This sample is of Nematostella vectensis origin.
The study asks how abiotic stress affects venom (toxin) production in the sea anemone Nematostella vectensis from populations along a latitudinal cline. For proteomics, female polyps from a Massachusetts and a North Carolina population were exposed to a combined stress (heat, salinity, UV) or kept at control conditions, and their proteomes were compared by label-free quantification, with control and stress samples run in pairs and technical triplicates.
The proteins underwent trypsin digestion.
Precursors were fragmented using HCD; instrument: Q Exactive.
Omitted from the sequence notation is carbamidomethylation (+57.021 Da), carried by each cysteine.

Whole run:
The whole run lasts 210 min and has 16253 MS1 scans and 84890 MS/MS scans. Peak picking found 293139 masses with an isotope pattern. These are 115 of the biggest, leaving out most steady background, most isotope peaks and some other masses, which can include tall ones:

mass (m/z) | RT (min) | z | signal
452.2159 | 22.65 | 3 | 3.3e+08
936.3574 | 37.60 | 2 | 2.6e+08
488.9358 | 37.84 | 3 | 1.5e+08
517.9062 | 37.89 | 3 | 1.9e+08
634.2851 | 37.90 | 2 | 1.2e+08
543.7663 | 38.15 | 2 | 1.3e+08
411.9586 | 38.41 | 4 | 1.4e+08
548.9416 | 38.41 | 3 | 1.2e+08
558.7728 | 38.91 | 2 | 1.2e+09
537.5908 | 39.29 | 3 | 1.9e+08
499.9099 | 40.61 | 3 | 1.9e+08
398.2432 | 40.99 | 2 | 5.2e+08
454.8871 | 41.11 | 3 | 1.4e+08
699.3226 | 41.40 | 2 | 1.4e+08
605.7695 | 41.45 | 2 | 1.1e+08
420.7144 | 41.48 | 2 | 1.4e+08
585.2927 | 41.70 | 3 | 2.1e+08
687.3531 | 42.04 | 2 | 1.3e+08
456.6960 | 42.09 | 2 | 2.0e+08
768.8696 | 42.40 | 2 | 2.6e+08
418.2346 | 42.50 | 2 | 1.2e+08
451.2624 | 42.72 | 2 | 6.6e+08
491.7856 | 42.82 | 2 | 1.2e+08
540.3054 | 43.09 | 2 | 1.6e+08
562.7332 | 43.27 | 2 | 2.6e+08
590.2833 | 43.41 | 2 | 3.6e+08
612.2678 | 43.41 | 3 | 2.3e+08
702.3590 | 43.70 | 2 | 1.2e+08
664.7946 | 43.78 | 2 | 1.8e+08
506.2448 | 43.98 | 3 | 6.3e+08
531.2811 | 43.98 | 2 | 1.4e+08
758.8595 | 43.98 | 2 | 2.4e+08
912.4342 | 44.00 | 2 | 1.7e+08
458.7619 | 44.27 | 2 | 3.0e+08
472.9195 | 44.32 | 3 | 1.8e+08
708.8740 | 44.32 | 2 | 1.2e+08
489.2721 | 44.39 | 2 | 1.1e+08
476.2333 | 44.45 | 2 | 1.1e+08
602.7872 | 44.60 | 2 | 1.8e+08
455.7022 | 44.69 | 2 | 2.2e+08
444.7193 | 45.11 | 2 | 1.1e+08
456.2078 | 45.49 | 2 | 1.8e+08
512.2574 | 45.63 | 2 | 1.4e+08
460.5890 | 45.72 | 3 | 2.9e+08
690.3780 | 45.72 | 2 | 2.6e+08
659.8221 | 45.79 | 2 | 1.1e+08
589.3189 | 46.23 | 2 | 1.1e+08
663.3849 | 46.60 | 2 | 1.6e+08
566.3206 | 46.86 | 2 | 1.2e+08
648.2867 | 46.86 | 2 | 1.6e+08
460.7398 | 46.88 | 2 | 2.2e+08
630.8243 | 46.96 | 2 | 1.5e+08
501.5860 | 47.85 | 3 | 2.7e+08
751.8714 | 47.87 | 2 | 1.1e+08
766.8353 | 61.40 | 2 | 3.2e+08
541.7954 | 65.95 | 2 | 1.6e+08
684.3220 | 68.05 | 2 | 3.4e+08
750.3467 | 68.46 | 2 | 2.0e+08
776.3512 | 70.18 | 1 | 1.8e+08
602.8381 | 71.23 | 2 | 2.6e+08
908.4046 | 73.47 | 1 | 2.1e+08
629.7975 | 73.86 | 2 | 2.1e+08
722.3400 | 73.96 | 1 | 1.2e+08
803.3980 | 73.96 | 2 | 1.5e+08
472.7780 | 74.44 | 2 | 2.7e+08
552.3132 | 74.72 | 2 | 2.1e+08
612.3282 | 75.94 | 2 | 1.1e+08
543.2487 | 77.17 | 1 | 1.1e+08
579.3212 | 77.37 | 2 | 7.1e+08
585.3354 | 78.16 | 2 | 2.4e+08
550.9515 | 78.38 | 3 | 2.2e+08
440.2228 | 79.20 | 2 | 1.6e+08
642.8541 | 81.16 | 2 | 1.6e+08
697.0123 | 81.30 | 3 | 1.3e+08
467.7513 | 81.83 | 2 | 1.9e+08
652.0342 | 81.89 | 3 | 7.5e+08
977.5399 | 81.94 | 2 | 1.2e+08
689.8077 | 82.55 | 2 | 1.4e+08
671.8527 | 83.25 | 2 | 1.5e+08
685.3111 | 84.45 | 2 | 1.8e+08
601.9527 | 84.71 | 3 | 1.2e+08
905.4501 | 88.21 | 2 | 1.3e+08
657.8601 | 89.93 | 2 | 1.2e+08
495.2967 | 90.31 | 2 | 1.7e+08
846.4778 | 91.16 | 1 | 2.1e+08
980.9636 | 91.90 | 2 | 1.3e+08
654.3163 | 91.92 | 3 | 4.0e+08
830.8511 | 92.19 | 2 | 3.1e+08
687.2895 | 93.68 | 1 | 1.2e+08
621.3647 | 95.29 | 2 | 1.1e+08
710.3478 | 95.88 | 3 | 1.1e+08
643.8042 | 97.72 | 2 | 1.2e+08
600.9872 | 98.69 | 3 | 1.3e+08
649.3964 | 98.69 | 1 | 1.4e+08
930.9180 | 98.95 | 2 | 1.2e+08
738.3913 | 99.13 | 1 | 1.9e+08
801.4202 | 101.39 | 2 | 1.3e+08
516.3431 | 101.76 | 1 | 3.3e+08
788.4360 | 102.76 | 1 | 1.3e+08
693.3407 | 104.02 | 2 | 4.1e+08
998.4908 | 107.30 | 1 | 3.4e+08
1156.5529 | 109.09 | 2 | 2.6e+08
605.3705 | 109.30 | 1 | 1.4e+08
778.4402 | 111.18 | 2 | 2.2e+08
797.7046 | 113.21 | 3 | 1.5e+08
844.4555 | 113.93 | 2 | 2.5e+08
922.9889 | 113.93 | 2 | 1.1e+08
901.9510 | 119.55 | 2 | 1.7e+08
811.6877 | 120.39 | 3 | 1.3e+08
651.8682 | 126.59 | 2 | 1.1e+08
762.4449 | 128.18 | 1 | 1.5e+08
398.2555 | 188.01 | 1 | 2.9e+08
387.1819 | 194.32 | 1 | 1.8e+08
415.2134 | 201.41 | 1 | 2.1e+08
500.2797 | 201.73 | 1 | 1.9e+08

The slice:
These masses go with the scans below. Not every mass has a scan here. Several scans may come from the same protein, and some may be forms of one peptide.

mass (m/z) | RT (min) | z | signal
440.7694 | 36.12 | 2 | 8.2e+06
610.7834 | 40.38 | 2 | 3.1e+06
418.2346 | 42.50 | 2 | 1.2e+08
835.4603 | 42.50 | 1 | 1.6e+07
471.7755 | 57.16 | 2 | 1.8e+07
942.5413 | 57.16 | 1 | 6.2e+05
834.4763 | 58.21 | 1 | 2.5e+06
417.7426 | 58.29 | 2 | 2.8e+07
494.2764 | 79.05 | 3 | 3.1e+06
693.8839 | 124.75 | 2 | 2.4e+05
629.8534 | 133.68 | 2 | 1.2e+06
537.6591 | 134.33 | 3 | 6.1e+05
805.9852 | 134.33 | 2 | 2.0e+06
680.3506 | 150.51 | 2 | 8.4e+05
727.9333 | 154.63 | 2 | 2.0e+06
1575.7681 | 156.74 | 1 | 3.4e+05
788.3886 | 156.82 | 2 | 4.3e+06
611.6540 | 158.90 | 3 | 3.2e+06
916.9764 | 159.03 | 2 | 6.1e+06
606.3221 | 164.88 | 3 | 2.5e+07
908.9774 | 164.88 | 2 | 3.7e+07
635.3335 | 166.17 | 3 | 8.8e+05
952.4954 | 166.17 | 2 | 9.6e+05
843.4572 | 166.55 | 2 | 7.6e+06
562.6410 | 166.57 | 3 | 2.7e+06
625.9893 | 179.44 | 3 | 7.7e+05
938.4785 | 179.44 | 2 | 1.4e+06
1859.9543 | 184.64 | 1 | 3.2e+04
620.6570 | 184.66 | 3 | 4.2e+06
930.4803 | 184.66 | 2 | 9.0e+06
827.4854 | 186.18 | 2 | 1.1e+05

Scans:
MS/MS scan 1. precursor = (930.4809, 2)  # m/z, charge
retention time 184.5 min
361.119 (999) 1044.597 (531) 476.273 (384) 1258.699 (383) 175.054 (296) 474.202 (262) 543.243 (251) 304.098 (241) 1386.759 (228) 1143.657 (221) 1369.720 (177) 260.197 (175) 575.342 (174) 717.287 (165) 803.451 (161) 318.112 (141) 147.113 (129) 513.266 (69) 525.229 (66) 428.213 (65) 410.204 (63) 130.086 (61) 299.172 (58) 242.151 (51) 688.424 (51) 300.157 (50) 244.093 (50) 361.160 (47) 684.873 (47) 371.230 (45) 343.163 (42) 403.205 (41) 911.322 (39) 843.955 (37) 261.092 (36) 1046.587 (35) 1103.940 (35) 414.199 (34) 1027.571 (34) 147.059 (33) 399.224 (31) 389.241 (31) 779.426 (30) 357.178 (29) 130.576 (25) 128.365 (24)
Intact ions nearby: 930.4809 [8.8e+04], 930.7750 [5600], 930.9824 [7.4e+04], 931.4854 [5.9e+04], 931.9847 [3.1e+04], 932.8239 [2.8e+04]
Assigned peaks: 130.086 is y1-NH3+; 147.059 is a1+; 147.113 is y1+; 175.054 is b1+; 242.151 is internal LQ; 244.093 is internal QD; 260.197 is y2+; 299.172 is internal GLQ; 300.157 is internal EGL; 304.098 is b2+; 343.163 is internal QDV; 357.178 is internal LQD; 361.119 is b3+; 371.230 is y3-H2O+; 389.241 is y3+; 414.199 is internal GLQD; 428.213 is internal EGLQ; 474.202 is b4+; 476.273 is y4+; 575.342 is y5+; 684.873 is y12-H2O++; 688.424 is y6+; 717.287 is b6+; 803.451 is y7+; 1027.571 is y9-NH3+; 1044.597 is y9+; 1143.657 is y10+; 1258.699 is y11+; 1369.720 is y12-NH3+; 1386.759 is y12+
Top hit: (+43.01)-MEGLQDVIQDIVSEIK (prob. 0.90)
Protein: Vitellogenin (NEMVEDRAFT_v1g205229, A7S177)

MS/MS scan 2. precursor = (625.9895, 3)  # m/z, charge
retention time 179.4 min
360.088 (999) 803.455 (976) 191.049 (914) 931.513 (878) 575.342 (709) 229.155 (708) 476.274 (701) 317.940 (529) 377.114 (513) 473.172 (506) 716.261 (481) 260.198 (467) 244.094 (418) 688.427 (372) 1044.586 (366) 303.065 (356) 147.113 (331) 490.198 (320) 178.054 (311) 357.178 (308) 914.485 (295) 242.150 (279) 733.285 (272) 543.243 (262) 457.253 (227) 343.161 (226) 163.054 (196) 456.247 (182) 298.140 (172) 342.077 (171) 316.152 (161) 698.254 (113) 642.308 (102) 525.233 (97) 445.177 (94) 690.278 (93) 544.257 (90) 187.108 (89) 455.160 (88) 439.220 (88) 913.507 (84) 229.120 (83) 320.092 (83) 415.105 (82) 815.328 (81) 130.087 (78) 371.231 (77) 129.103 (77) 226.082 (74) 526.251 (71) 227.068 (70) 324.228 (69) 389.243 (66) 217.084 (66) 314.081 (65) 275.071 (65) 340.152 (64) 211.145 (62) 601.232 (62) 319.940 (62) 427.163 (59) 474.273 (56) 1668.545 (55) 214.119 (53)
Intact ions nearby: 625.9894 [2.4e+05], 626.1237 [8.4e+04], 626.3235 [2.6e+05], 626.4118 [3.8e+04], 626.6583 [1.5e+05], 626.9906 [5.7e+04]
Compared with scan 1, this peptide measures about 16.00 Da heavier. The peaks in common include scan 1's y1+, y2+, y3+, y4+, y5+, y6+ and y7+. Shifted by that mass: that scan's b1+ to 191.049, b2+ to 320.092, b3+ to 377.114, b4+ to 490.198, b6+ to 733.285.
Assigned peaks: 129.103 is y1-H2O+; 130.087 is y1-NH3+; 147.113 is y1+; 163.054 is a1+; 187.108 is internal VS; 191.049 is b1+; 217.084 is internal SE; 229.120 is internal DI; 242.150 is internal LQ; 244.094 is internal QD; 260.198 is y2+; 298.140 is internal VSE-H2O; 316.152 is internal VSE; 320.092 is b2+; 343.161 is internal QDV; 357.178 is internal LQD; 371.231 is y3-H2O+; 377.114 is b3+; 389.243 is y3+; 456.247 is internal LQDV; 457.253 is y8-H2O++; 476.274 is y4+; 490.198 is b4+; 575.342 is y5+; 601.232 is b5-NH3+; 688.427 is y6+; 716.261 is b6-NH3+; 733.285 is b6+; 803.455 is y7+; 815.328 is b7-NH3+; 913.507 is y8-H2O+; 914.485 is y8-NH3+; 931.513 is y8+
Top hit: (+43.01)-M(+15.99)EGLQDVIQDIVSEIK (prob. 0.90)
Protein: Vitellogenin (NEMVEDRAFT_v1g205229, A7S177)

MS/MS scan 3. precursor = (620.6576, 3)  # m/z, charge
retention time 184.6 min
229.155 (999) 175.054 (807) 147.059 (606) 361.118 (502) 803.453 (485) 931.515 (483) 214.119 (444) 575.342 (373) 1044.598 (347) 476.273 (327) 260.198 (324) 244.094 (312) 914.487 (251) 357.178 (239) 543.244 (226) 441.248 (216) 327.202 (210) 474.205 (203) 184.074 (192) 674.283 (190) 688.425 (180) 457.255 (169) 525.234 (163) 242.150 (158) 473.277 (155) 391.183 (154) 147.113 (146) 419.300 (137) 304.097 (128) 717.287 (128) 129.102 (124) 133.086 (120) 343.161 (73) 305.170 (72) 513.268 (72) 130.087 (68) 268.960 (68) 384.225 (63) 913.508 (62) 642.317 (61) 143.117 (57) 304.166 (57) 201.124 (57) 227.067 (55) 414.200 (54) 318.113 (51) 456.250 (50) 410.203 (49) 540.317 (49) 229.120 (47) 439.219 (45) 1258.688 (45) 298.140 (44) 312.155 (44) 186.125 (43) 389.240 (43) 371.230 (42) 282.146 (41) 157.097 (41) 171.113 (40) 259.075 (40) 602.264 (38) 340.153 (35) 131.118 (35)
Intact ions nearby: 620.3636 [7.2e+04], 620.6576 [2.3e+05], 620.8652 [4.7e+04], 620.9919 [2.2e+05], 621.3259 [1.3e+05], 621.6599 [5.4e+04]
Same neutral mass as scan 1, in a different charge state and at about the same time. The peaks in common include scan 1's y2+, y3+, y4+, y5+, y6+, y7+, y9+ and y11+.
Assigned peaks: 129.102 is y1-H2O+; 130.087 is y1-NH3+; 143.117 is internal GL-CO; 147.059 is a1+; 147.113 is y1+; 171.113 is internal GL; 175.054 is b1+; 201.124 is internal DI-CO; 229.120 is internal DI; 242.150 is internal LQ; 244.094 is internal QD; 260.198 is y2+; 304.097 is b2+; 343.161 is internal QDV; 357.178 is internal LQD; 361.118 is b3+; 371.230 is y3-H2O+; 389.240 is y3+; 414.200 is internal GLQD; 456.250 is internal LQDV; 457.255 is y8-H2O++; 474.205 is b4+; 476.273 is y4+; 575.342 is y5+; 602.264 is b5+; 688.425 is y6+; 717.287 is b6+; 803.453 is y7+; 913.508 is y8-H2O+; 914.487 is y8-NH3+; 931.515 is y8+; 1044.598 is y9+; 1258.688 is y11+
Top hit: (+43.01)-MEGLQDVIQDIVSEIK (prob. 0.90)
Protein: Vitellogenin (NEMVEDRAFT_v1g205229, A7S177)

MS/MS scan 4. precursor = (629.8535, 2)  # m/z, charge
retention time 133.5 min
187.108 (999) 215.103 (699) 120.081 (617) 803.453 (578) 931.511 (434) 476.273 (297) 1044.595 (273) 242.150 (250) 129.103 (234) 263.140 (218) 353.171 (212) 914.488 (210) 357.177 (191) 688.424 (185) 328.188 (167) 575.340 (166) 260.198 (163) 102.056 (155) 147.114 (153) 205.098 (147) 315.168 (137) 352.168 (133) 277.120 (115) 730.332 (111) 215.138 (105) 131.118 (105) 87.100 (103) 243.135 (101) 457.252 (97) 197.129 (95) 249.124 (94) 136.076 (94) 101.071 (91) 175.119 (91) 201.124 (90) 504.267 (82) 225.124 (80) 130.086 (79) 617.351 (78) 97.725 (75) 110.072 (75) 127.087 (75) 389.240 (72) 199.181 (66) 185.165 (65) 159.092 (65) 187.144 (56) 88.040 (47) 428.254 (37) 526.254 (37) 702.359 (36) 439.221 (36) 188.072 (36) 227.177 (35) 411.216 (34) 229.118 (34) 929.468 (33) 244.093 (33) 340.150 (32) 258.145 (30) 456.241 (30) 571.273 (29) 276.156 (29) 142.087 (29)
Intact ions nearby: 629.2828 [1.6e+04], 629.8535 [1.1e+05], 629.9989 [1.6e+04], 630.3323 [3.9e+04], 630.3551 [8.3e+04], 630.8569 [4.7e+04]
Compared with scan 1, the neutral mass is about 601.25 Da lighter. Recurring here: scan 1's y1+, y2+, y3+, y4+, y5+, y6+, y7+ and y9+.
Assigned peaks: 88.040 is a1+; 101.071 is Imm-Q; 102.056 is Imm-E; 129.103 is y1-H2O+; 130.086 is y1-NH3+; 147.114 is y1+; 187.108 is a2+; 201.124 is internal DI-CO; 215.103 is b2+; 215.138 is internal EI-CO; 225.124 is internal EI-H2O; 229.118 is internal DI; 242.150 is internal IQ; 243.135 is internal EI; 244.093 is internal QD; 260.198 is y2+; 328.188 is b3+; 357.177 is internal IQD; 389.240 is y3+; 428.254 is a4+; 439.221 is b4-NH3+; 456.241 is b4+; 457.252 is y8-H2O++; 476.273 is y4+; 571.273 is b5+; 575.340 is y5+; 688.424 is y6+; 803.453 is y7+; 914.488 is y8-NH3+; 931.511 is y8+; 1044.595 is y9+
Top hit: DVIQDIVSEIK (prob. 0.99)
Protein: Vitellogenin (NEMVEDRAFT_v1g205229, A7S177)

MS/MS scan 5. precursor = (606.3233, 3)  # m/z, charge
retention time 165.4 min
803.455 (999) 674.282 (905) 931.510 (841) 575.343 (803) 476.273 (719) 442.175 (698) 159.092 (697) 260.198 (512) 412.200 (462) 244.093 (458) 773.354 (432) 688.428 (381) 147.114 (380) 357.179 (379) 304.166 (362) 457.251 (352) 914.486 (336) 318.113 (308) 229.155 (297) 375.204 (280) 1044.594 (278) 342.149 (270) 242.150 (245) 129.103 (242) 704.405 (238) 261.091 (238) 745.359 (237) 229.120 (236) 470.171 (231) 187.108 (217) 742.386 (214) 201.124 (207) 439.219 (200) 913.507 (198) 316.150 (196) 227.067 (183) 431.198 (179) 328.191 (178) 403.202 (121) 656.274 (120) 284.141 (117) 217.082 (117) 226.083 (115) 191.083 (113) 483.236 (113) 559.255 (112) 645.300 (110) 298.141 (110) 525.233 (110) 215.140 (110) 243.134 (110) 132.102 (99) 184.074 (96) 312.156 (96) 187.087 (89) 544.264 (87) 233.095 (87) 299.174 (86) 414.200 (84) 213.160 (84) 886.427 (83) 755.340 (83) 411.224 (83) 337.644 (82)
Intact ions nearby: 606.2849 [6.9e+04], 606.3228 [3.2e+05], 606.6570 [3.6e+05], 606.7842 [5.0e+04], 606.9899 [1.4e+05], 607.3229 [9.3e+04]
Compared with scan 1, the neutral mass is about 43.00 Da lighter. Shared peaks include that scan's y1+, y2+, y4+, y5+, y6+, y7+ and y9+. Moved by the same mass: that scan's b2+ to 261.091, b3+ to 318.113, b4+ to 431.198, b6+ to 674.282.
Assigned peaks: 129.103 is y1-H2O+; 147.114 is y1+; 187.108 is internal VS; 201.124 is internal DI-CO; 213.160 is internal VI; 215.140 is internal EI-CO; 217.082 is internal SE; 229.120 is internal DI; 233.095 is a2+; 242.150 is internal LQ; 243.134 is internal EI; 244.093 is internal QD; 260.198 is y2+; 261.091 is b2+; 298.141 is internal VSE-H2O; 299.174 is internal GLQ; 316.150 is internal VSE; 318.113 is b3+; 328.191 is internal DVI; 357.179 is internal LQD; 403.202 is a4+; 414.200 is internal GLQD; 431.198 is b4+; 457.251 is y8-H2O++; 476.273 is y4+; 559.255 is b5+; 575.343 is y5+; 656.274 is b6-H2O+; 674.282 is b6+; 688.428 is y6+; 745.359 is a7+; 755.340 is b7-H2O+; 773.354 is b7+; 803.455 is y7+; 913.507 is y8-H2O+; 914.486 is y8-NH3+; 931.510 is y8+; 1044.594 is y9+
Top hit: MEGLQDVIQDIVSEIK (prob. 0.99)
Protein: Vitellogenin (NEMVEDRAFT_v1g205229, A7S177)

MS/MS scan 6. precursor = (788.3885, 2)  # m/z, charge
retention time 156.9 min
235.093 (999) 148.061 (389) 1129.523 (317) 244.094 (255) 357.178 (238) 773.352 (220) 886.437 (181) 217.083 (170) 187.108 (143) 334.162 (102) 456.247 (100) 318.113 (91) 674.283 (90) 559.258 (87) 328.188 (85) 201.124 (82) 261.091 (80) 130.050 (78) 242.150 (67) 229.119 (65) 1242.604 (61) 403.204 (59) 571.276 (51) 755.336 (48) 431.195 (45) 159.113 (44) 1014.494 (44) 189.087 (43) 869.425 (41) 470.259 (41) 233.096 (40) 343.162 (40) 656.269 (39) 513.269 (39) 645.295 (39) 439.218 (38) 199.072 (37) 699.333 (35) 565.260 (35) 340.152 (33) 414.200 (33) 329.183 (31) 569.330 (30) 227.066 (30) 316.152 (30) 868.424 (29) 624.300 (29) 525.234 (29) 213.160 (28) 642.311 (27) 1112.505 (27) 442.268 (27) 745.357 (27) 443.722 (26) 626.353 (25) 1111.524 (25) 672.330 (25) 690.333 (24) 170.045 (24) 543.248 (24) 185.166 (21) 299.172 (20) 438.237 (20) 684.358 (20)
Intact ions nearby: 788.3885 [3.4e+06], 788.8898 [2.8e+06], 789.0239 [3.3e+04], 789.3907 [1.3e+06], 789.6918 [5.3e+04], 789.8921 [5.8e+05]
Against scan 5, this peptide measures about 241.19 Da lighter. Recurring here: scan 5's b2+, b3+, b4+, b5+, b6+ and b7+. Moved by the same mass: scan 5's y4+ to 235.093 (y2+ here), y5+ to 334.162 (y3+ here), y8+ to 690.333 (y6+ here).
Assigned peaks: 130.050 is y1-H2O+; 148.061 is y1+; 159.113 is internal VS-CO; 185.166 is internal VI-CO; 187.108 is internal VS; 201.124 is internal DI-CO; 213.160 is internal VI; 217.083 is y2-H2O+; 229.119 is internal DI; 233.096 is a2+; 235.093 is y2+; 242.150 is internal LQ; 244.094 is internal QD; 261.091 is b2+; 299.172 is internal GLQ; 316.152 is y3-H2O+; 318.113 is b3+; 328.188 is internal DVI; 334.162 is y3+; 343.162 is internal QDV; 357.178 is internal LQD; 403.204 is a4+; 414.200 is internal GLQD; 431.195 is b4+; 456.247 is internal LQDV; 470.259 is internal IQDI; 559.258 is b5+; 656.269 is b6-H2O+; 674.283 is b6+; 690.333 is y6+; 745.357 is a7+; 755.336 is b7-H2O+; 773.352 is b7+; 868.424 is b8-H2O+; 886.437 is b8+; 1014.494 is b9+; 1112.505 is b10-NH3+; 1129.523 is b10+; 1242.604 is b11+
Top hit: MEGLQDVIQDIVSE (prob. 0.99)
Protein: Vitellogenin (NEMVEDRAFT_v1g205229, A7S177)

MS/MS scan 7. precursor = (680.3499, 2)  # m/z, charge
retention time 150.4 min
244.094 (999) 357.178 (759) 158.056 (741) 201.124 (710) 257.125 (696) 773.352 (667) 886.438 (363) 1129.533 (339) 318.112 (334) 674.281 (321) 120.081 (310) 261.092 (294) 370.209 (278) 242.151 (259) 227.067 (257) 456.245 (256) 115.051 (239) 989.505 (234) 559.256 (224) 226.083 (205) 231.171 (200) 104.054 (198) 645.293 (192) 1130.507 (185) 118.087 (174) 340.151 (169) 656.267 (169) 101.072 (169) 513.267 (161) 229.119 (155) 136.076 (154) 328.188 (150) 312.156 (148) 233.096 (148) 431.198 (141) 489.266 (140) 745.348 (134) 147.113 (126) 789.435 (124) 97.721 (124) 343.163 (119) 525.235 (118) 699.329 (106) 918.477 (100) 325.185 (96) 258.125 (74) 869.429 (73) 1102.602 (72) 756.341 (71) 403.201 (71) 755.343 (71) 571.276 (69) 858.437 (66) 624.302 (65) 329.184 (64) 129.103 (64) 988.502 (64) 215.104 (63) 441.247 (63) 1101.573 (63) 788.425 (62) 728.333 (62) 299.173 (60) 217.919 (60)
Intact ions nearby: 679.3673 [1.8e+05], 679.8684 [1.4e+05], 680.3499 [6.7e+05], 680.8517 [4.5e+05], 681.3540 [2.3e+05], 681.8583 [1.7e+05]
Compared with scan 6, this peptide measures about 216.08 Da lighter. Shared peaks include scan 6's b2+, b3+, b4+, b5+, b6+, b7+, b8+ and b10+. Moved by the same mass: that scan's y3+ to 118.087 (y1+ here).
Assigned peaks: 101.072 is Imm-Q; 104.054 is Imm-M; 118.087 is y1+; 231.171 is y2+; 233.096 is a2+; 261.092 is b2+; 299.173 is internal GLQ; 318.112 is b3+; 328.188 is y3-H2O+; 343.163 is internal QDV; 357.178 is internal LQD; 403.201 is a4+; 431.198 is b4+; 456.245 is y4-H2O+; 559.256 is b5+; 656.267 is b6-H2O+; 674.281 is b6+; 755.343 is b7-H2O+; 773.352 is b7+; 858.437 is a8+; 886.438 is b8+; 1129.533 is b10+
Top hit: MEGLQDVIQDIV (prob. 0.99)
Protein: Vitellogenin (NEMVEDRAFT_v1g205229, A7S177)

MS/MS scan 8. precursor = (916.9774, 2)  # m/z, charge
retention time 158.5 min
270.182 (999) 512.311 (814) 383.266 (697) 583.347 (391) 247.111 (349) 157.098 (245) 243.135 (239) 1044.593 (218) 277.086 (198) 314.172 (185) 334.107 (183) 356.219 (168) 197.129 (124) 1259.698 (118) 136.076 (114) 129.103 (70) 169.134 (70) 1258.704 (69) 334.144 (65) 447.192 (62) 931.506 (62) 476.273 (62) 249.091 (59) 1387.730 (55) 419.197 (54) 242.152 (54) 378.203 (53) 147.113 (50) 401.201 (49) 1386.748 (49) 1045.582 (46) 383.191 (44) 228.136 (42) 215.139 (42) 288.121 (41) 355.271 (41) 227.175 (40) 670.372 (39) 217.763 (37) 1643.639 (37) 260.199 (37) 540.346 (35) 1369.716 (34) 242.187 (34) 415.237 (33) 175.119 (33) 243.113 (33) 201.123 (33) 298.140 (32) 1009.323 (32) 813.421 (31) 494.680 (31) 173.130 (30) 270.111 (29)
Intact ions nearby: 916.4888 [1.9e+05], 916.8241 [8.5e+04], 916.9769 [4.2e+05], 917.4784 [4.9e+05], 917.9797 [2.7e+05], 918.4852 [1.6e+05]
Relative to scan 5, the neutral mass is about 15.99 Da heavier. Shared peaks include that scan's y1+, y2+, y4+, y8+ and y9+. Shifted by that mass: scan 5's b2+ to 277.086, b3+ to 334.107, b4+ to 447.192.
Assigned peaks: 129.103 is y1-H2O+; 147.113 is y1+; 242.187 is y2-H2O+; 249.091 is a2+; 260.199 is y2+; 270.111 is b3-CH4SO+; 277.086 is b2+; 334.107 is b3+; 383.191 is b4-CH4SO+; 419.197 is a4+; 447.192 is b4+; 476.273 is y4+; 931.506 is y8+; 1044.593 is y9+; 1369.716 is y12-NH3+; 1386.748 is y12+
Top hit: M(+15.99)EGLQDVIQDIVSEIK (prob. 0.99)
Protein: Vitellogenin (NEMVEDRAFT_v1g205229, A7S177)

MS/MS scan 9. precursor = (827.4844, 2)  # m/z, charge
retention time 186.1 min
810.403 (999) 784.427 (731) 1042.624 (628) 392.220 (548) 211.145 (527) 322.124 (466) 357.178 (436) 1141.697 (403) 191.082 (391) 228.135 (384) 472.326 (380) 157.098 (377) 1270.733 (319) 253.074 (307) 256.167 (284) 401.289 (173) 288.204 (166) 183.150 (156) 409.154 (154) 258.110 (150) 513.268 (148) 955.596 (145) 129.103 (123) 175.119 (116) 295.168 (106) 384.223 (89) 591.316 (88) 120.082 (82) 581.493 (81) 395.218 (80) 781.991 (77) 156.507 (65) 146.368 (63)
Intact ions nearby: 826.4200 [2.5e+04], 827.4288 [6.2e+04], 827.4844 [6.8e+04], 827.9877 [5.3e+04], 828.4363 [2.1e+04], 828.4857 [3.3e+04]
Assigned peaks: 129.103 is a1+; 157.098 is b1+; 175.119 is y1+; 228.135 is internal VQ; 256.167 is b2+; 258.110 is internal QE; 288.204 is y2+; 357.178 is internal VQE; 384.223 is b3+; 401.289 is y3+; 472.326 is y4+; 513.268 is b4+; 810.403 is b7-H2O+; 955.596 is y8+; 1042.624 is y9+; 1141.697 is y10+; 1270.733 is y11+
Top hit: (+43.01)-IVQEVSEQLIALLR (prob. 0.85)
Protein: Vitellogenin (NEMVEDRAFT_v1g205229, A7S177)

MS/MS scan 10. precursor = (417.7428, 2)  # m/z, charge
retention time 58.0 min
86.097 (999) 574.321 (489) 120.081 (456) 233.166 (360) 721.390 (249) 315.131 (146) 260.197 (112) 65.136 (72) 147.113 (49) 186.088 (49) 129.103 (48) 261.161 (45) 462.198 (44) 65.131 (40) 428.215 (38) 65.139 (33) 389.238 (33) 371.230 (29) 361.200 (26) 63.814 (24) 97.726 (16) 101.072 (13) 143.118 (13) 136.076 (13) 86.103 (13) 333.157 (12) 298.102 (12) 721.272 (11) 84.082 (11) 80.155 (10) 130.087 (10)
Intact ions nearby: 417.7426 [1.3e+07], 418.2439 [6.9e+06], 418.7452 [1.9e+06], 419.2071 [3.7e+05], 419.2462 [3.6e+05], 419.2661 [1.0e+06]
Assigned peaks: 84.082 is Imm-K-NH3; 86.097 is Imm-L/I; 101.072 is Imm-Q; 120.081 is Imm-F; 129.103 is y1-H2O+; 130.087 is y1-NH3+; 147.113 is y1+; 186.088 is internal GQ; 233.166 is a2+; 260.197 is y2+; 261.161 is b2+; 315.131 is internal GQE; 333.157 is internal FGQ; 361.200 is y6++; 371.230 is y3-H2O+; 389.238 is y3+; 428.215 is internal GQEL; 462.198 is internal FGQE; 574.321 is y5+; 721.390 is y6+
Top hit: LFGQELK (prob. 0.98)
Protein: Vitellogenin (NEMVEDRAFT_v1g205229, A7S177)

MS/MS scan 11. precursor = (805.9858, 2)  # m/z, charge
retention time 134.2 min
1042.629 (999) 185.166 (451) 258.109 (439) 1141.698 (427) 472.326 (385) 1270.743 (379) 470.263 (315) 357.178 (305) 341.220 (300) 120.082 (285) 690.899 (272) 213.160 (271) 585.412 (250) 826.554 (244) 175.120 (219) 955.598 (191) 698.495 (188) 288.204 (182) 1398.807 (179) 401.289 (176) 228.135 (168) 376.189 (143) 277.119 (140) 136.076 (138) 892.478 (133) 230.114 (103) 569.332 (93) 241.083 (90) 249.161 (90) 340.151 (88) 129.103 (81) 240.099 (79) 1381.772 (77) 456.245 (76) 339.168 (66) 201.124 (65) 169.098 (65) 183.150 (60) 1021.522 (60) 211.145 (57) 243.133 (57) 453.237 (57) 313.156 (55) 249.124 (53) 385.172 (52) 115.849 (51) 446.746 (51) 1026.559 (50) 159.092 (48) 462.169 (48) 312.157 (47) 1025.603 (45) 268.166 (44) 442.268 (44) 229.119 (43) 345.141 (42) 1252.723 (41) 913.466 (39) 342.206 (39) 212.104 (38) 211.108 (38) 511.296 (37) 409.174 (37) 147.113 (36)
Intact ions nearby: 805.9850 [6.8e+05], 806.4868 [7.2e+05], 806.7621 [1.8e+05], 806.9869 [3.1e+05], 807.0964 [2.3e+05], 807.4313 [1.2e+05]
Compared with scan 9, the neutral mass is about 43.00 Da lighter. Recurring here: scan 9's y1+, y2+, y3+, y4+, y8+, y9+, y10+ and y11+. Moved by the same mass: scan 9's b3+ to 341.220, b4+ to 470.263.
Assigned peaks: 175.120 is y1+; 185.166 is a2+; 201.124 is internal EV-CO; 211.108 is internal EV-H2O; 213.160 is b2+; 228.135 is internal VQ; 229.119 is internal EV; 230.114 is internal QE-CO; 240.099 is internal QE-H2O; 258.109 is internal QE; 288.204 is y2+; 339.168 is internal VQE-H2O; 341.220 is b3+; 345.141 is internal SEQ; 357.178 is internal VQE; 401.289 is y3+; 442.268 is a4+; 453.237 is b4-NH3+; 456.245 is internal VQEV; 470.263 is b4+; 472.326 is y4+; 569.332 is b5+; 585.412 is y5+; 690.899 is y12-H2O++; 698.495 is y6+; 826.554 is y7+; 913.466 is b8+; 955.598 is y8+; 1025.603 is y9-NH3+; 1026.559 is b9+; 1042.629 is y9+; 1141.698 is y10+; 1252.723 is y11-H2O+; 1270.743 is y11+; 1381.772 is y12-NH3+; 1398.807 is y12+
Top hit: IVQEVSEQLIALLR (prob. 0.99)
Protein: Vitellogenin (NEMVEDRAFT_v1g205229, A7S177)

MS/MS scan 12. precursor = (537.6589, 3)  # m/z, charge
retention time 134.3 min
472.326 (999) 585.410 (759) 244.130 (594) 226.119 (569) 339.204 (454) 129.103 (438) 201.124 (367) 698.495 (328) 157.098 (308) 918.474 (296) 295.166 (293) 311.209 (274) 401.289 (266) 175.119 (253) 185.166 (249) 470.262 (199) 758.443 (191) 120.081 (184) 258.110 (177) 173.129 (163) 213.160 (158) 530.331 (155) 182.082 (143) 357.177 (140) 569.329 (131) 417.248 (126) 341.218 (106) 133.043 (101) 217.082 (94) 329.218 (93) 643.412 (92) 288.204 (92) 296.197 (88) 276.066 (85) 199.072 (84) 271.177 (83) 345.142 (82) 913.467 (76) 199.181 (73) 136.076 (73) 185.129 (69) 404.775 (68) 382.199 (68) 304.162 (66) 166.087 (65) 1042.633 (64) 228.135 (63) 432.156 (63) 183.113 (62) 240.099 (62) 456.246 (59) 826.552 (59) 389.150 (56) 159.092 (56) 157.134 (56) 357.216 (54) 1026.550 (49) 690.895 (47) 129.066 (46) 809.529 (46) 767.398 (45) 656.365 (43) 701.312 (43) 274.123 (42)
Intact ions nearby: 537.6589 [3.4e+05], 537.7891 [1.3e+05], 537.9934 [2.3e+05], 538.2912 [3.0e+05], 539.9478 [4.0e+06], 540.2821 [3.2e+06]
The same neutral mass as scan 11, at another charge and at about the same time. Shared peaks include scan 11's y1+, y2+, y3+, y4+, y5+, y6+, y7+ and y9+.
Assigned peaks: 175.119 is y1+; 185.166 is a2+; 213.160 is b2+; 271.177 is y2-NH3+; 288.204 is y2+; 341.218 is b3+; 345.142 is internal SEQ; 357.177 is internal VQE; 401.289 is y3+; 456.246 is internal VQEV; 470.262 is b4+; 472.326 is y4+; 569.329 is b5+; 585.410 is y5+; 656.365 is b6+; 690.895 is y12-H2O++; 698.495 is y6+; 767.398 is b7-H2O+; 809.529 is y7-NH3+; 826.552 is y7+; 913.467 is b8+; 1026.550 is b9+; 1042.633 is y9+
Top hit: IVQEVSEQLIALLR (prob. 0.99)
Protein: Vitellogenin (NEMVEDRAFT_v1g205229, A7S177)

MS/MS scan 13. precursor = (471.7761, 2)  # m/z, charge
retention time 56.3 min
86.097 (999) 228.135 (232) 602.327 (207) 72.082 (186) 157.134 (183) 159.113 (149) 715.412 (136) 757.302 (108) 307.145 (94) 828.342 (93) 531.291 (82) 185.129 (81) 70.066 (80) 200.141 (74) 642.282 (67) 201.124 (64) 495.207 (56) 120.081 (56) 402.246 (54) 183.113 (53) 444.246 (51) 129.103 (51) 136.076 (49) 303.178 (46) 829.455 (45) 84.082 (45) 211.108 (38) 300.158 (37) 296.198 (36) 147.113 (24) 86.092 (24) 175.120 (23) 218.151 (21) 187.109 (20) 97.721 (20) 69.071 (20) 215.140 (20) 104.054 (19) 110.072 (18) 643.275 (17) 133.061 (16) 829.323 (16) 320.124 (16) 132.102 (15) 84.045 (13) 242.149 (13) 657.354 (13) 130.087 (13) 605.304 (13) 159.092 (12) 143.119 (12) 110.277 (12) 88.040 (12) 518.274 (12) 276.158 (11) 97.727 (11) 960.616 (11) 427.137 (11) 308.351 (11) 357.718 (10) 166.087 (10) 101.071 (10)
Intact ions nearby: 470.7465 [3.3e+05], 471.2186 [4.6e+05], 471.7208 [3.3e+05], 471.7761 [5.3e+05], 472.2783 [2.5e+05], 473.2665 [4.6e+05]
Assigned peaks: 72.082 is Imm-V; 84.045 is Imm-E-H2O; 86.097 is Imm-L/I; 157.134 is internal IA-CO; 175.120 is y1+; 185.129 is internal IA; 200.141 is a2+; 211.108 is b2-NH3+; 228.135 is b2+; 300.158 is internal AEV; 303.178 is y3+; 402.246 is y4+; 531.291 is y5+; 602.327 is y6+; 715.412 is y7+; 829.455 is y8+
Top hit: LNIAEVGAR (prob. 0.99)
Protein: Vitellogenin (NEMVEDRAFT_v1g205229, A7S177)

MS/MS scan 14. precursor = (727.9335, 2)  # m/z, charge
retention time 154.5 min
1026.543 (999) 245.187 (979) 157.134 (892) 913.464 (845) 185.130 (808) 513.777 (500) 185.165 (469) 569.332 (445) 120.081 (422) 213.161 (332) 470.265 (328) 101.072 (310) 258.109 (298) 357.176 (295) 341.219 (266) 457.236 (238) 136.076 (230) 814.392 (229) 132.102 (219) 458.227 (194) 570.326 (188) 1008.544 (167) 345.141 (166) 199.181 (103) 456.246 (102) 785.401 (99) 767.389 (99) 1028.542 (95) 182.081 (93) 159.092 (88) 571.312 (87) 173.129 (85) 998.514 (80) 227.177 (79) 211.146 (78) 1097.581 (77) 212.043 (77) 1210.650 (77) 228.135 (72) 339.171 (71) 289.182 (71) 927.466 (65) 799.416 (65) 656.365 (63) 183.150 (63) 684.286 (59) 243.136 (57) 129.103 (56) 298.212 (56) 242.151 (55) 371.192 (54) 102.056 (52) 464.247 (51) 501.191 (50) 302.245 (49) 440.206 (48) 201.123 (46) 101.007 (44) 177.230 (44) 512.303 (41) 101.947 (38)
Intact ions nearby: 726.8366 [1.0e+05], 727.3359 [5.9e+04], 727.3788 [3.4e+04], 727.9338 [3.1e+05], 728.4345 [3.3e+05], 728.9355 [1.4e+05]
Compared with scan 12, the neutral mass is about 156.10 Da lighter. Recurring here: that scan's b2+, b3+, b4+, b5+, b6+, b8+ and b9+. Shifted by that mass: scan 12's y2+ to 132.102 (y1+ here), y3+ to 245.187 (y2+ here).
Assigned peaks: 101.072 is Imm-Q; 102.056 is Imm-E; 132.102 is y1+; 157.134 is internal IA-CO; 185.130 is internal IA; 185.165 is a2+; 213.161 is b2+; 227.177 is y2-H2O+; 228.135 is internal VQ; 242.151 is internal QL; 245.187 is y2+; 258.109 is internal QE; 298.212 is y3-H2O+; 339.171 is internal VQE-H2O; 341.219 is b3+; 345.141 is internal SEQ; 357.176 is internal VQE; 371.192 is internal EQL; 456.246 is internal VQEV; 458.227 is internal SEQL; 470.265 is b4+; 569.332 is b5+; 656.365 is b6+; 767.389 is b7-H2O+; 785.401 is b7+; 913.464 is b8+; 1008.544 is b9-H2O+; 1026.543 is b9+
Top hit: IVQEVSEQLIALL (prob. 0.99)
Protein: Vitellogenin (NEMVEDRAFT_v1g205229, A7S177)

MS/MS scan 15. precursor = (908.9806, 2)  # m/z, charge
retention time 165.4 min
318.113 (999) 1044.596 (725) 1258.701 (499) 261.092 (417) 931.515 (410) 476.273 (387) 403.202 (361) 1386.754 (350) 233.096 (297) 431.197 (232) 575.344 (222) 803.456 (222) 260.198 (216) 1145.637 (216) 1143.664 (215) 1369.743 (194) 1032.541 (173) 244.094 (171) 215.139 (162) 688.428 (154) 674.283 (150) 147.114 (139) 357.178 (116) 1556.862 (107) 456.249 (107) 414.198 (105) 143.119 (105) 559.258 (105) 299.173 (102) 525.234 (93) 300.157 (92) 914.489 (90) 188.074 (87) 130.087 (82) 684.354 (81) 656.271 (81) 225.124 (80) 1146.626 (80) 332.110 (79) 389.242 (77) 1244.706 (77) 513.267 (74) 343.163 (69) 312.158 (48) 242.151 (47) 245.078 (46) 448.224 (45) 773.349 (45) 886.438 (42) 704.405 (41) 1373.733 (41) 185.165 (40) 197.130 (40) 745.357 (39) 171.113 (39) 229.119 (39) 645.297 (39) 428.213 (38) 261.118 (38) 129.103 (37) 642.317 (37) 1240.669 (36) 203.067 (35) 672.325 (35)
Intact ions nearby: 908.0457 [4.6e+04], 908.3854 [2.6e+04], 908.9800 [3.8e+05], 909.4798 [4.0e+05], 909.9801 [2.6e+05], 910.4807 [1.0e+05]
The same neutral mass as scan 5, in a different charge state and at about the same time. The peaks in common include that scan's y1+, y2+, y4+, y5+, y6+, y7+, y8+ and y9+.
Assigned peaks: 129.103 is y1-H2O+; 130.087 is y1-NH3+; 143.119 is internal GL-CO; 147.114 is y1+; 171.113 is internal GL; 229.119 is internal DI; 233.096 is a2+; 242.151 is internal LQ; 244.094 is internal QD; 260.198 is y2+; 261.092 is b2+; 299.173 is internal GLQ; 300.157 is internal EGL; 318.113 is b3+; 343.163 is internal QDV; 357.178 is internal LQD; 389.242 is y3+; 403.202 is a4+; 414.198 is internal GLQD; 428.213 is internal EGLQ; 431.197 is b4+; 456.249 is internal LQDV; 476.273 is y4+; 559.258 is b5+; 575.344 is y5+; 656.271 is b6-H2O+; 674.283 is b6+; 688.428 is y6+; 745.357 is a7+; 773.349 is b7+; 803.456 is y7+; 886.438 is b8+; 914.489 is y8-NH3+; 931.515 is y8+; 1044.596 is y9+; 1143.664 is y10+; 1258.701 is y11+; 1386.754 is y12+; 1556.862 is y14+
Top hit: MEGLQDVIQDIVSEIK (prob. 0.99)
Protein: Vitellogenin (NEMVEDRAFT_v1g205229, A7S177)

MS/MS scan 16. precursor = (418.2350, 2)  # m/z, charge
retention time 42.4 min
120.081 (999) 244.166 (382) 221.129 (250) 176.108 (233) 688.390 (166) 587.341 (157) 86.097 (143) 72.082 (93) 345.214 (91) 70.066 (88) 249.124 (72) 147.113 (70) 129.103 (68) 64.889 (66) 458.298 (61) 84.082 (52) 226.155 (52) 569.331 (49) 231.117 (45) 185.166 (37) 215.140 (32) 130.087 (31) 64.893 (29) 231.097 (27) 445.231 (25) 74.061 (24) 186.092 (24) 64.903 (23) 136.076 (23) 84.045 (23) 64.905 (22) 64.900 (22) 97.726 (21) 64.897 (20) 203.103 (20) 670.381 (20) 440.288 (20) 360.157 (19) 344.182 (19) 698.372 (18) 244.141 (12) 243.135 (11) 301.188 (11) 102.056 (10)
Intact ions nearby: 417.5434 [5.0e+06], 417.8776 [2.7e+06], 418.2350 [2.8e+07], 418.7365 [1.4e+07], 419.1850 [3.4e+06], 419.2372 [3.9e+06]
Assigned peaks: 70.066 is Imm-P; 74.061 is Imm-T; 84.045 is Imm-E-H2O; 84.082 is Imm-K-NH3; 86.097 is Imm-L/I; 102.056 is Imm-E; 120.081 is Imm-F; 129.103 is y1-H2O+; 130.087 is y1-NH3+; 147.113 is y1+; 203.103 is internal TE-CO; 215.140 is internal IT; 221.129 is a2+; 226.155 is y2-H2O+; 231.097 is internal TE; 243.135 is internal EI; 244.166 is y2+; 249.124 is b2+; 344.182 is internal TEI; 345.214 is y3+; 360.157 is b3-H2O+; 440.288 is y4-H2O+; 445.231 is internal TEIT; 458.298 is y4+; 569.331 is y5-H2O+; 587.341 is y5+; 670.381 is y6-H2O+; 688.390 is y6+
Top hit: FTEITPK (prob. 0.99)
Protein: Vitellogenin (NEMVEDRAFT_v1g205229, A7S177)

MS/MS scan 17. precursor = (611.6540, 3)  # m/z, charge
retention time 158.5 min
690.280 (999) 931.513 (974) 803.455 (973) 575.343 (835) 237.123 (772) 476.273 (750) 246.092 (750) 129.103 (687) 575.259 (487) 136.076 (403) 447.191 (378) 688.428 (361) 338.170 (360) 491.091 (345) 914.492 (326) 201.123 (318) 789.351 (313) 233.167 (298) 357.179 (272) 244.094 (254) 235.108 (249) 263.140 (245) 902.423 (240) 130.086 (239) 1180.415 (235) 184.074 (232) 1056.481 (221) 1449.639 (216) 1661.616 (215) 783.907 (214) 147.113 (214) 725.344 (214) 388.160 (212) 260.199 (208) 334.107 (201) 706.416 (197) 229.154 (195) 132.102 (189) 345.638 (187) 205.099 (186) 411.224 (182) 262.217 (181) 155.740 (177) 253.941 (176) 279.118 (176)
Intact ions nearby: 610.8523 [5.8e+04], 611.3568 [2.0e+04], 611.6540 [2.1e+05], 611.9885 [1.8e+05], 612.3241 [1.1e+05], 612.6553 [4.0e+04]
The same neutral mass as scan 8, at another charge and at about the same time. Shared peaks include that scan's b3+, b4+, y1+, y2+, y4+ and y8+.
Assigned peaks: 129.103 is y1-H2O+; 130.086 is y1-NH3+; 147.113 is y1+; 244.094 is internal QD; 260.199 is y2+; 334.107 is b3+; 357.179 is internal LQD; 447.191 is b4+; 476.273 is y4+; 575.259 is b5+; 575.343 is y5+; 688.428 is y6+; 690.280 is b6+; 789.351 is b7+; 803.455 is y7+; 902.423 is b8+; 914.492 is y8-NH3+; 931.513 is y8+
Top hit: M(+15.99)EGLQDVIQDIVSEIK (prob. 0.99)
Protein: Vitellogenin (NEMVEDRAFT_v1g205229, A7S177)

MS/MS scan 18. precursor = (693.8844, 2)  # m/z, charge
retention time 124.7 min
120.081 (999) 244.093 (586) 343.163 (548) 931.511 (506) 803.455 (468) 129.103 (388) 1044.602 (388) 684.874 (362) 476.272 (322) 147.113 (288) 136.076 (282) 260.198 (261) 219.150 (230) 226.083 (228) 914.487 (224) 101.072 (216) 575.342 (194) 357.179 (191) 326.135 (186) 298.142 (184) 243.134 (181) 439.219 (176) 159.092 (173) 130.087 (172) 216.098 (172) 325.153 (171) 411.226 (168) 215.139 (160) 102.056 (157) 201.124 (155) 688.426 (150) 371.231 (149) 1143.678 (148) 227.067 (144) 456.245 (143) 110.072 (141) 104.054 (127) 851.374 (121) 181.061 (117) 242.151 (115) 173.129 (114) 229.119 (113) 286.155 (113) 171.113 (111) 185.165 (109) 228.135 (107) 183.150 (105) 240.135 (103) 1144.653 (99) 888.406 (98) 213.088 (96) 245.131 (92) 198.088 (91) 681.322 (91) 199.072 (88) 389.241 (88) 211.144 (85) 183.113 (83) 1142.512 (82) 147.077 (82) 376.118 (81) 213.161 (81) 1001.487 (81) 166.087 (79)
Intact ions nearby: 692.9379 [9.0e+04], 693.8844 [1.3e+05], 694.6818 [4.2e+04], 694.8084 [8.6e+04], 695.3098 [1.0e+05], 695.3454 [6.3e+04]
Compared with scan 4, this peptide measures about 128.06 Da heavier. Recurring here: that scan's y2+, y3+, y4+, y5+, y6+, y7+, y8+ and y9+. Moved by the same mass: scan 4's b2+ to 343.163 (b3+ here), b3+ to 456.245 (b4+ here).
Assigned peaks: 101.072 is a1+; 102.056 is Imm-E; 129.103 is y1-H2O+; 130.087 is y1-NH3+; 147.113 is y1+; 185.165 is internal VI-CO; 201.124 is internal DI-CO; 213.161 is internal VI; 215.139 is internal EI-CO; 216.098 is a2+; 226.083 is b2-H2O+; 227.067 is b2-NH3+; 229.119 is internal DI; 242.151 is internal IQ; 243.134 is internal EI; 244.093 is b2+; 260.198 is y2+; 325.153 is b3-H2O+; 326.135 is b3-NH3+; 343.163 is b3+; 357.179 is internal IQD; 371.231 is y3-H2O+; 389.241 is y3+; 439.219 is b4-NH3+; 456.245 is b4+; 476.272 is y4+; 575.342 is y5+; 681.322 is b6-H2O+; 684.874 is prec-H2O++; 688.426 is y6+; 803.455 is y7+; 914.487 is y8-NH3+; 931.511 is y8+; 1044.602 is y9+; 1143.678 is y10+
Top hit: QDVIQDIVSEIK (prob. 0.99)
Protein: Vitellogenin (NEMVEDRAFT_v1g205229, A7S177)

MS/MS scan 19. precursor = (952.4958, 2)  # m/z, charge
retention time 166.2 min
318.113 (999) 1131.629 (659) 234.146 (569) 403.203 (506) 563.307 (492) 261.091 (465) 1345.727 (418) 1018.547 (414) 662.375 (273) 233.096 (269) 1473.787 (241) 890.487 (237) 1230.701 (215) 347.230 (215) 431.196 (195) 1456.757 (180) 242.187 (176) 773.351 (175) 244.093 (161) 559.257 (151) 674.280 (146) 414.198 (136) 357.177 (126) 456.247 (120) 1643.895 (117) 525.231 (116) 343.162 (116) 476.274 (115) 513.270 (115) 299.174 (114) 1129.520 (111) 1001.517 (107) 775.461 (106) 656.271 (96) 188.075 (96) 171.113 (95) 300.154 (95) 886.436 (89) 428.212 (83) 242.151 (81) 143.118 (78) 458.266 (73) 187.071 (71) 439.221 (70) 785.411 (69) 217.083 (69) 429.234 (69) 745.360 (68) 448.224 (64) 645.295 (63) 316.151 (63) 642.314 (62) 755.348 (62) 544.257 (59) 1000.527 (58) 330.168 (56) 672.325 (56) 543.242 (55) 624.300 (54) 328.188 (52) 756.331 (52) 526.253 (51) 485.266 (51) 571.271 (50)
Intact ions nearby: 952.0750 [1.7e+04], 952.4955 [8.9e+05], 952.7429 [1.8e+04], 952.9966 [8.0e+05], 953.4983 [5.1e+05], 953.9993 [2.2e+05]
Relative to scan 5, the neutral mass is about 87.03 Da heavier. Recurring here: scan 5's b2+, b3+, b4+, b5+, b6+ and b7+. Shifted by that mass: scan 5's y1+ to 234.146 (y2+ here), y2+ to 347.230 (y3+ here), y4+ to 563.307 (y5+ here), y5+ to 662.375 (y6+ here), y6+ to 775.461 (y7+ here).
Assigned peaks: 143.118 is internal GL-CO; 171.113 is internal GL; 187.071 is internal EG; 217.083 is internal SE; 233.096 is a2+; 234.146 is y2+; 242.151 is internal LQ; 242.187 is internal IK; 244.093 is internal QD; 261.091 is b2+; 299.174 is internal GLQ; 300.154 is internal EGL; 316.151 is internal VSE; 318.113 is b3+; 328.188 is internal DVI; 330.168 is internal SEI; 343.162 is internal QDV; 347.230 is y3+; 357.177 is internal LQD; 403.203 is a4+; 414.198 is internal GLQD; 429.234 is internal IVSE; 431.196 is b4+; 456.247 is internal LQDV; 458.266 is y4-H2O+; 476.274 is y4+; 559.257 is b5+; 563.307 is y5+; 656.271 is b6-H2O+; 662.375 is y6+; 674.280 is b6+; 745.360 is a7+; 755.348 is b7-H2O+; 756.331 is b7-NH3+; 773.351 is b7+; 775.461 is y7+; 886.436 is b8+; 890.487 is y8+; 1000.527 is y9-H2O+; 1001.517 is y9-NH3+; 1018.547 is y9+; 1129.520 is b10+; 1131.629 is y10+; 1230.701 is y11+; 1345.727 is y12+; 1456.757 is y13-NH3+; 1473.787 is y13+; 1643.895 is y15+
Top hit: MEGLQDVIQDIVSEIKS (prob. 0.99)
Protein: Vitellogenin (NEMVEDRAFT_v1g205229, A7S177)

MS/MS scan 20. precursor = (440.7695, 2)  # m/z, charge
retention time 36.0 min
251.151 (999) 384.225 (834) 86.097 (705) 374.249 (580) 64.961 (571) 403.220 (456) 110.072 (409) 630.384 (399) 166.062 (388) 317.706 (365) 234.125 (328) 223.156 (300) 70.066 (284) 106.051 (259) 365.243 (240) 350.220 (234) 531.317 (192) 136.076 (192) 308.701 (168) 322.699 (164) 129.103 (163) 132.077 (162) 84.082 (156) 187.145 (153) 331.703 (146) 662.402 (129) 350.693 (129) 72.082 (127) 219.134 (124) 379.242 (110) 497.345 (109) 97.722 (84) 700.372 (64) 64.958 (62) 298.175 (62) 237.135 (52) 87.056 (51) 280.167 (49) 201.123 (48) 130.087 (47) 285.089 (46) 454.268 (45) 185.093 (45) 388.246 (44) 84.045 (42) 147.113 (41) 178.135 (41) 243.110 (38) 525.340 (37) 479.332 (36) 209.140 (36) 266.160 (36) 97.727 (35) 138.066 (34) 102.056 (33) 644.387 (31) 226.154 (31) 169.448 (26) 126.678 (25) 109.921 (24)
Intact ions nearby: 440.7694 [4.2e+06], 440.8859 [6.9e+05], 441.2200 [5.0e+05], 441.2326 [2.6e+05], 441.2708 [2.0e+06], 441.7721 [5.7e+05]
Assigned peaks: 70.066 is Imm-P; 72.082 is Imm-V; 84.082 is Imm-K-NH3; 86.097 is Imm-L/I; 106.051 is y1+; 110.072 is Imm-H; 185.093 is internal PS; 201.123 is y2-H2O+; 209.140 is internal HV-CO; 219.134 is y2+; 223.156 is a2+; 226.154 is internal KP; 237.135 is internal HV; 251.151 is b2+; 266.160 is y5++; 280.167 is internal PSI-H2O; 298.175 is internal PSI; 322.699 is b6-H2O++; 331.703 is b6++; 350.220 is b3+; 379.242 is b7-H2O++; 384.225 is y7++; 388.246 is b7++; 403.220 is y4+; 531.317 is y5+; 630.384 is y6+; 644.387 is b6-H2O+; 662.402 is b6+
Top hit: LHVKPSIS (prob. 0.99)
Protein: Vitellogenin (NEMVEDRAFT_v1g205229, A7S177)

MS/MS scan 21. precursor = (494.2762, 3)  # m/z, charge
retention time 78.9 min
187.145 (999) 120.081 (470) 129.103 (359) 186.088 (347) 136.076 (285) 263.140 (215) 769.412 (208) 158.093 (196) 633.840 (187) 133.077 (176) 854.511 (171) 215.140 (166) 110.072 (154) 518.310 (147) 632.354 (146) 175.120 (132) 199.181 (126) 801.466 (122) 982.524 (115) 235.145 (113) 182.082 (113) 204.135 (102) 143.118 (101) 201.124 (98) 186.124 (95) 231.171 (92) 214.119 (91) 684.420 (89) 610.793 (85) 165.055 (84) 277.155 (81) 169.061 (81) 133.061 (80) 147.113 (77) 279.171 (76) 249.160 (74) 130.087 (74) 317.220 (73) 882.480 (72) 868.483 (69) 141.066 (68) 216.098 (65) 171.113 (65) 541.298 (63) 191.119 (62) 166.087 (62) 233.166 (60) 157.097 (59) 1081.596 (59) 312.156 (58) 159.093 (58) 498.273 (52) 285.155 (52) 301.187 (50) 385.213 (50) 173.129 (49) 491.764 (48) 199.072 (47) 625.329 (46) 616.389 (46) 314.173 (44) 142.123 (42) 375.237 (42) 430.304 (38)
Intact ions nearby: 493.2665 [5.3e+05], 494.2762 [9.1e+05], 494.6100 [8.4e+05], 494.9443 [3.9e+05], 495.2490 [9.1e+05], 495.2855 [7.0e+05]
Assigned peaks: 110.072 is Imm-H; 120.081 is Imm-F; 143.118 is internal LG-CO; 158.093 is y1-NH3+; 171.113 is internal LG; 175.120 is y1+; 186.088 is internal GQ; 186.124 is internal VN-CO; 187.145 is a2+; 214.119 is internal VN; 215.140 is b2+; 285.155 is internal GQV; 385.213 is y6++; 491.764 is y8++; 518.310 is y4+; 541.298 is y9++; 625.329 is y11-NH3++; 632.354 is y5+; 633.840 is y11++; 769.412 is y6+; 868.483 is y7+; 982.524 is y8+; 1081.596 is y9+
Top hit: TLGQVNVHNPFVR (prob. 0.99)
Protein: Vitellogenin (NEMVEDRAFT_v1g205229, A7S177)

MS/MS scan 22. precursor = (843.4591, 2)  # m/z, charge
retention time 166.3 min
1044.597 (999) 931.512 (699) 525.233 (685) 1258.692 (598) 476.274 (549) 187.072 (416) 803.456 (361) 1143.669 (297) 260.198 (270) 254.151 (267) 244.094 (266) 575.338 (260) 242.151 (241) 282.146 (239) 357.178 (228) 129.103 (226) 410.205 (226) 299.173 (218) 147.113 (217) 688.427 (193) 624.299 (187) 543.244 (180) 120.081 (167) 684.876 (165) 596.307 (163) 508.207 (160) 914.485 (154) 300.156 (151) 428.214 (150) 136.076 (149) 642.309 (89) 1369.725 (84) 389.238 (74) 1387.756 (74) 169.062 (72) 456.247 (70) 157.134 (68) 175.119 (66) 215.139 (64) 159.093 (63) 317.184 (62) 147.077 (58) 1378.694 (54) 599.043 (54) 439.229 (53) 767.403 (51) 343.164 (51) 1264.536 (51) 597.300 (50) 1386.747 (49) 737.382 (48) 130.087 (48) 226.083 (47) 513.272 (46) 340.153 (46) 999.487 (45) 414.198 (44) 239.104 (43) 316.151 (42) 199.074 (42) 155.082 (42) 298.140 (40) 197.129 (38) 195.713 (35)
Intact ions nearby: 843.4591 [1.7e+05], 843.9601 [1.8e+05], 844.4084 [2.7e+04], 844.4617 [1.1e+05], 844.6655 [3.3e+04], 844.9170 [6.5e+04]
Against scan 15, the neutral mass is about 131.04 Da lighter. Recurring here: scan 15's y5+, y6+, y7+, y8+, y9+, y10+, y11+ and y12+. Shifted by that mass: that scan's b3+ to 187.072 (b2+ here), b4+ to 300.156 (b3+ here), b5+ to 428.214 (b4+ here), b6+ to 543.244 (b5+ here), b7+ to 642.309 (b6+ here).
Assigned peaks: 129.103 is y1-H2O+; 130.087 is y1-NH3+; 147.113 is y1+; 169.062 is b2-H2O+; 187.072 is b2+; 242.151 is internal LQ; 244.094 is internal QD; 260.198 is y2+; 282.146 is b3-H2O+; 298.140 is internal VSE-H2O; 299.173 is internal GLQ; 300.156 is b3+; 316.151 is internal VSE; 343.164 is internal QDV; 357.178 is internal LQD; 389.238 is y3+; 410.205 is b4-H2O+; 414.198 is internal GLQD; 428.214 is b4+; 456.247 is internal LQDV; 476.274 is y4+; 525.233 is b5-H2O+; 543.244 is b5+; 575.338 is y5+; 624.299 is b6-H2O+; 642.309 is b6+; 684.876 is y12-H2O++; 688.427 is y6+; 737.382 is b7-H2O+; 803.456 is y7+; 914.485 is y8-NH3+; 931.512 is y8+; 1044.597 is y9+; 1143.669 is y10+; 1258.692 is y11+; 1369.725 is y12-NH3+; 1386.747 is y12+; 1387.756 is y12+ M+1
Top hit: EGLQDVIQDIVSEIK (prob. 0.99)
Protein: Vitellogenin (NEMVEDRAFT_v1g205229, A7S177)

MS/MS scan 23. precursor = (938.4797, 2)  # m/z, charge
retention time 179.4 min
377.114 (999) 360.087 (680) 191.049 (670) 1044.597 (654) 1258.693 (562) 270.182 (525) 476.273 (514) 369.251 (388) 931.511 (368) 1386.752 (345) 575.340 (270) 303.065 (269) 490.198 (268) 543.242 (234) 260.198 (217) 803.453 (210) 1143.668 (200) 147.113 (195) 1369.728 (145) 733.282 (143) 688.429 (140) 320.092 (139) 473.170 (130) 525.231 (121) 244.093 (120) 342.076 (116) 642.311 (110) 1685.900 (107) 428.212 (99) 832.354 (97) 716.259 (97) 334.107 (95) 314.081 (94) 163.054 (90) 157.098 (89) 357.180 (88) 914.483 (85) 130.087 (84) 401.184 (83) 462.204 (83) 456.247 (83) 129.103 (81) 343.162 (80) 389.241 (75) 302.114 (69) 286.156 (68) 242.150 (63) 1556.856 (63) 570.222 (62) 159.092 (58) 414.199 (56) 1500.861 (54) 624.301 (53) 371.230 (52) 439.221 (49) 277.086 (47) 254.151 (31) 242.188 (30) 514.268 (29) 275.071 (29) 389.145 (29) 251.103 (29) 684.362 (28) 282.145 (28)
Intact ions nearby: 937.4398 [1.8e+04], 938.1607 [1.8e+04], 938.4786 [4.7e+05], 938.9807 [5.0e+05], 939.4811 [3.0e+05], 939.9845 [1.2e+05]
The same neutral mass as scan 2, in a different charge state and at about the same time. Recurring here: that scan's y1+, y2+, y3+, y4+, y5+, y6+, y7+ and y8+.
Assigned peaks: 129.103 is y1-H2O+; 130.087 is y1-NH3+; 147.113 is y1+; 163.054 is a1+; 191.049 is b1+; 242.150 is internal LQ; 242.188 is y2-H2O+; 244.093 is internal QD; 260.198 is y2+; 320.092 is b2+; 343.162 is internal QDV; 357.180 is internal LQD; 371.230 is y3-H2O+; 377.114 is b3+; 389.241 is y3+; 414.199 is internal GLQD; 428.212 is internal EGLQ; 456.247 is internal LQDV; 462.204 is a4+; 476.273 is y4+; 490.198 is b4+; 575.340 is y5+; 688.429 is y6+; 716.259 is b6-NH3+; 733.282 is b6+; 803.453 is y7+; 832.354 is b7+; 914.483 is y8-NH3+; 931.511 is y8+; 1044.597 is y9+; 1143.668 is y10+; 1258.693 is y11+; 1369.728 is y12-NH3+; 1386.752 is y12+; 1556.856 is y14+; 1685.900 is y15+
Top hit: (+43.01)-M(+15.99)EGLQDVIQDIVSEIK (prob. 0.90)
Protein: Vitellogenin (NEMVEDRAFT_v1g205229, A7S177)

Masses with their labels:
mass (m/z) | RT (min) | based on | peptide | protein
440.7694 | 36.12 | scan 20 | LHVKPSIS | Vitellogenin (A7S177)
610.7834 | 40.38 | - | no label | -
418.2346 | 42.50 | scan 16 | FTEITPK | Vitellogenin (A7S177)
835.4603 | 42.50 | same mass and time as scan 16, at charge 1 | FTEITPK | Vitellogenin (A7S177)
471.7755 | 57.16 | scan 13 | LNIAEVGAR | Vitellogenin (A7S177)
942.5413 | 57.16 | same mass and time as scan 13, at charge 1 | LNIAEVGAR | Vitellogenin (A7S177)
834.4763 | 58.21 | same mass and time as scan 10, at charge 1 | LFGQELK | Vitellogenin (A7S177)
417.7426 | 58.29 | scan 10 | LFGQELK | Vitellogenin (A7S177)
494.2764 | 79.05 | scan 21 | TLGQVNVHNPFVR | Vitellogenin (A7S177)
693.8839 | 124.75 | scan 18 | QDVIQDIVSEIK | Vitellogenin (A7S177)
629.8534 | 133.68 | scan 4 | DVIQDIVSEIK | Vitellogenin (A7S177)
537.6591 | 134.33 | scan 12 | IVQEVSEQLIALLR | Vitellogenin (A7S177)
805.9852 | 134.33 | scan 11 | IVQEVSEQLIALLR | Vitellogenin (A7S177)
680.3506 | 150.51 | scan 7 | MEGLQDVIQDIV | Vitellogenin (A7S177)
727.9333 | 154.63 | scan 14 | IVQEVSEQLIALL | Vitellogenin (A7S177)
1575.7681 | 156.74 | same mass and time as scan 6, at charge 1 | MEGLQDVIQDIVSE | Vitellogenin (A7S177)
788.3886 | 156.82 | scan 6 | MEGLQDVIQDIVSE | Vitellogenin (A7S177)
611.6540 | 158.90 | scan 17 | M(+15.99)EGLQDVIQDIVSEIK | Vitellogenin (A7S177)
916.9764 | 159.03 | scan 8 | M(+15.99)EGLQDVIQDIVSEIK | Vitellogenin (A7S177)
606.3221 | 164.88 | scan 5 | MEGLQDVIQDIVSEIK | Vitellogenin (A7S177)
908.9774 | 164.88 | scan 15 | MEGLQDVIQDIVSEIK | Vitellogenin (A7S177)
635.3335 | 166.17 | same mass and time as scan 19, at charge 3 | MEGLQDVIQDIVSEIKS | Vitellogenin (A7S177)
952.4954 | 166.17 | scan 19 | MEGLQDVIQDIVSEIKS | Vitellogenin (A7S177)
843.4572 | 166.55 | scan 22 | EGLQDVIQDIVSEIK | Vitellogenin (A7S177)
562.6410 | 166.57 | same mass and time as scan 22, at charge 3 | EGLQDVIQDIVSEIK | Vitellogenin (A7S177)
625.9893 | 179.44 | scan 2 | (+43.01)-M(+15.99)EGLQDVIQDIVSEIK | Vitellogenin (A7S177)
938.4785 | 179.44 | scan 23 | (+43.01)-M(+15.99)EGLQDVIQDIVSEIK | Vitellogenin (A7S177)
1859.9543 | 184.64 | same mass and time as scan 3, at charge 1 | (+43.01)-MEGLQDVIQDIVSEIK | Vitellogenin (A7S177)
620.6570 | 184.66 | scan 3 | (+43.01)-MEGLQDVIQDIVSEIK | Vitellogenin (A7S177)
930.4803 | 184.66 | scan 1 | (+43.01)-MEGLQDVIQDIVSEIK | Vitellogenin (A7S177)
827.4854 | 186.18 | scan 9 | (+43.01)-IVQEVSEQLIALLR | Vitellogenin (A7S177)

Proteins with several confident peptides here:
- Scans 1, 2, 3, 4, 5, 6, 7, 8, 9, 10, 11, 12, 13, 14, 15, 16, 17, 18, 19, 20, 21, 22 and 23: 14 peptides of Vitellogenin (NEMVEDRAFT_v1g205229, A7S177). These scans cover residues 759-784, 845-872, 956-963 and 966-978 of its 1488 residues.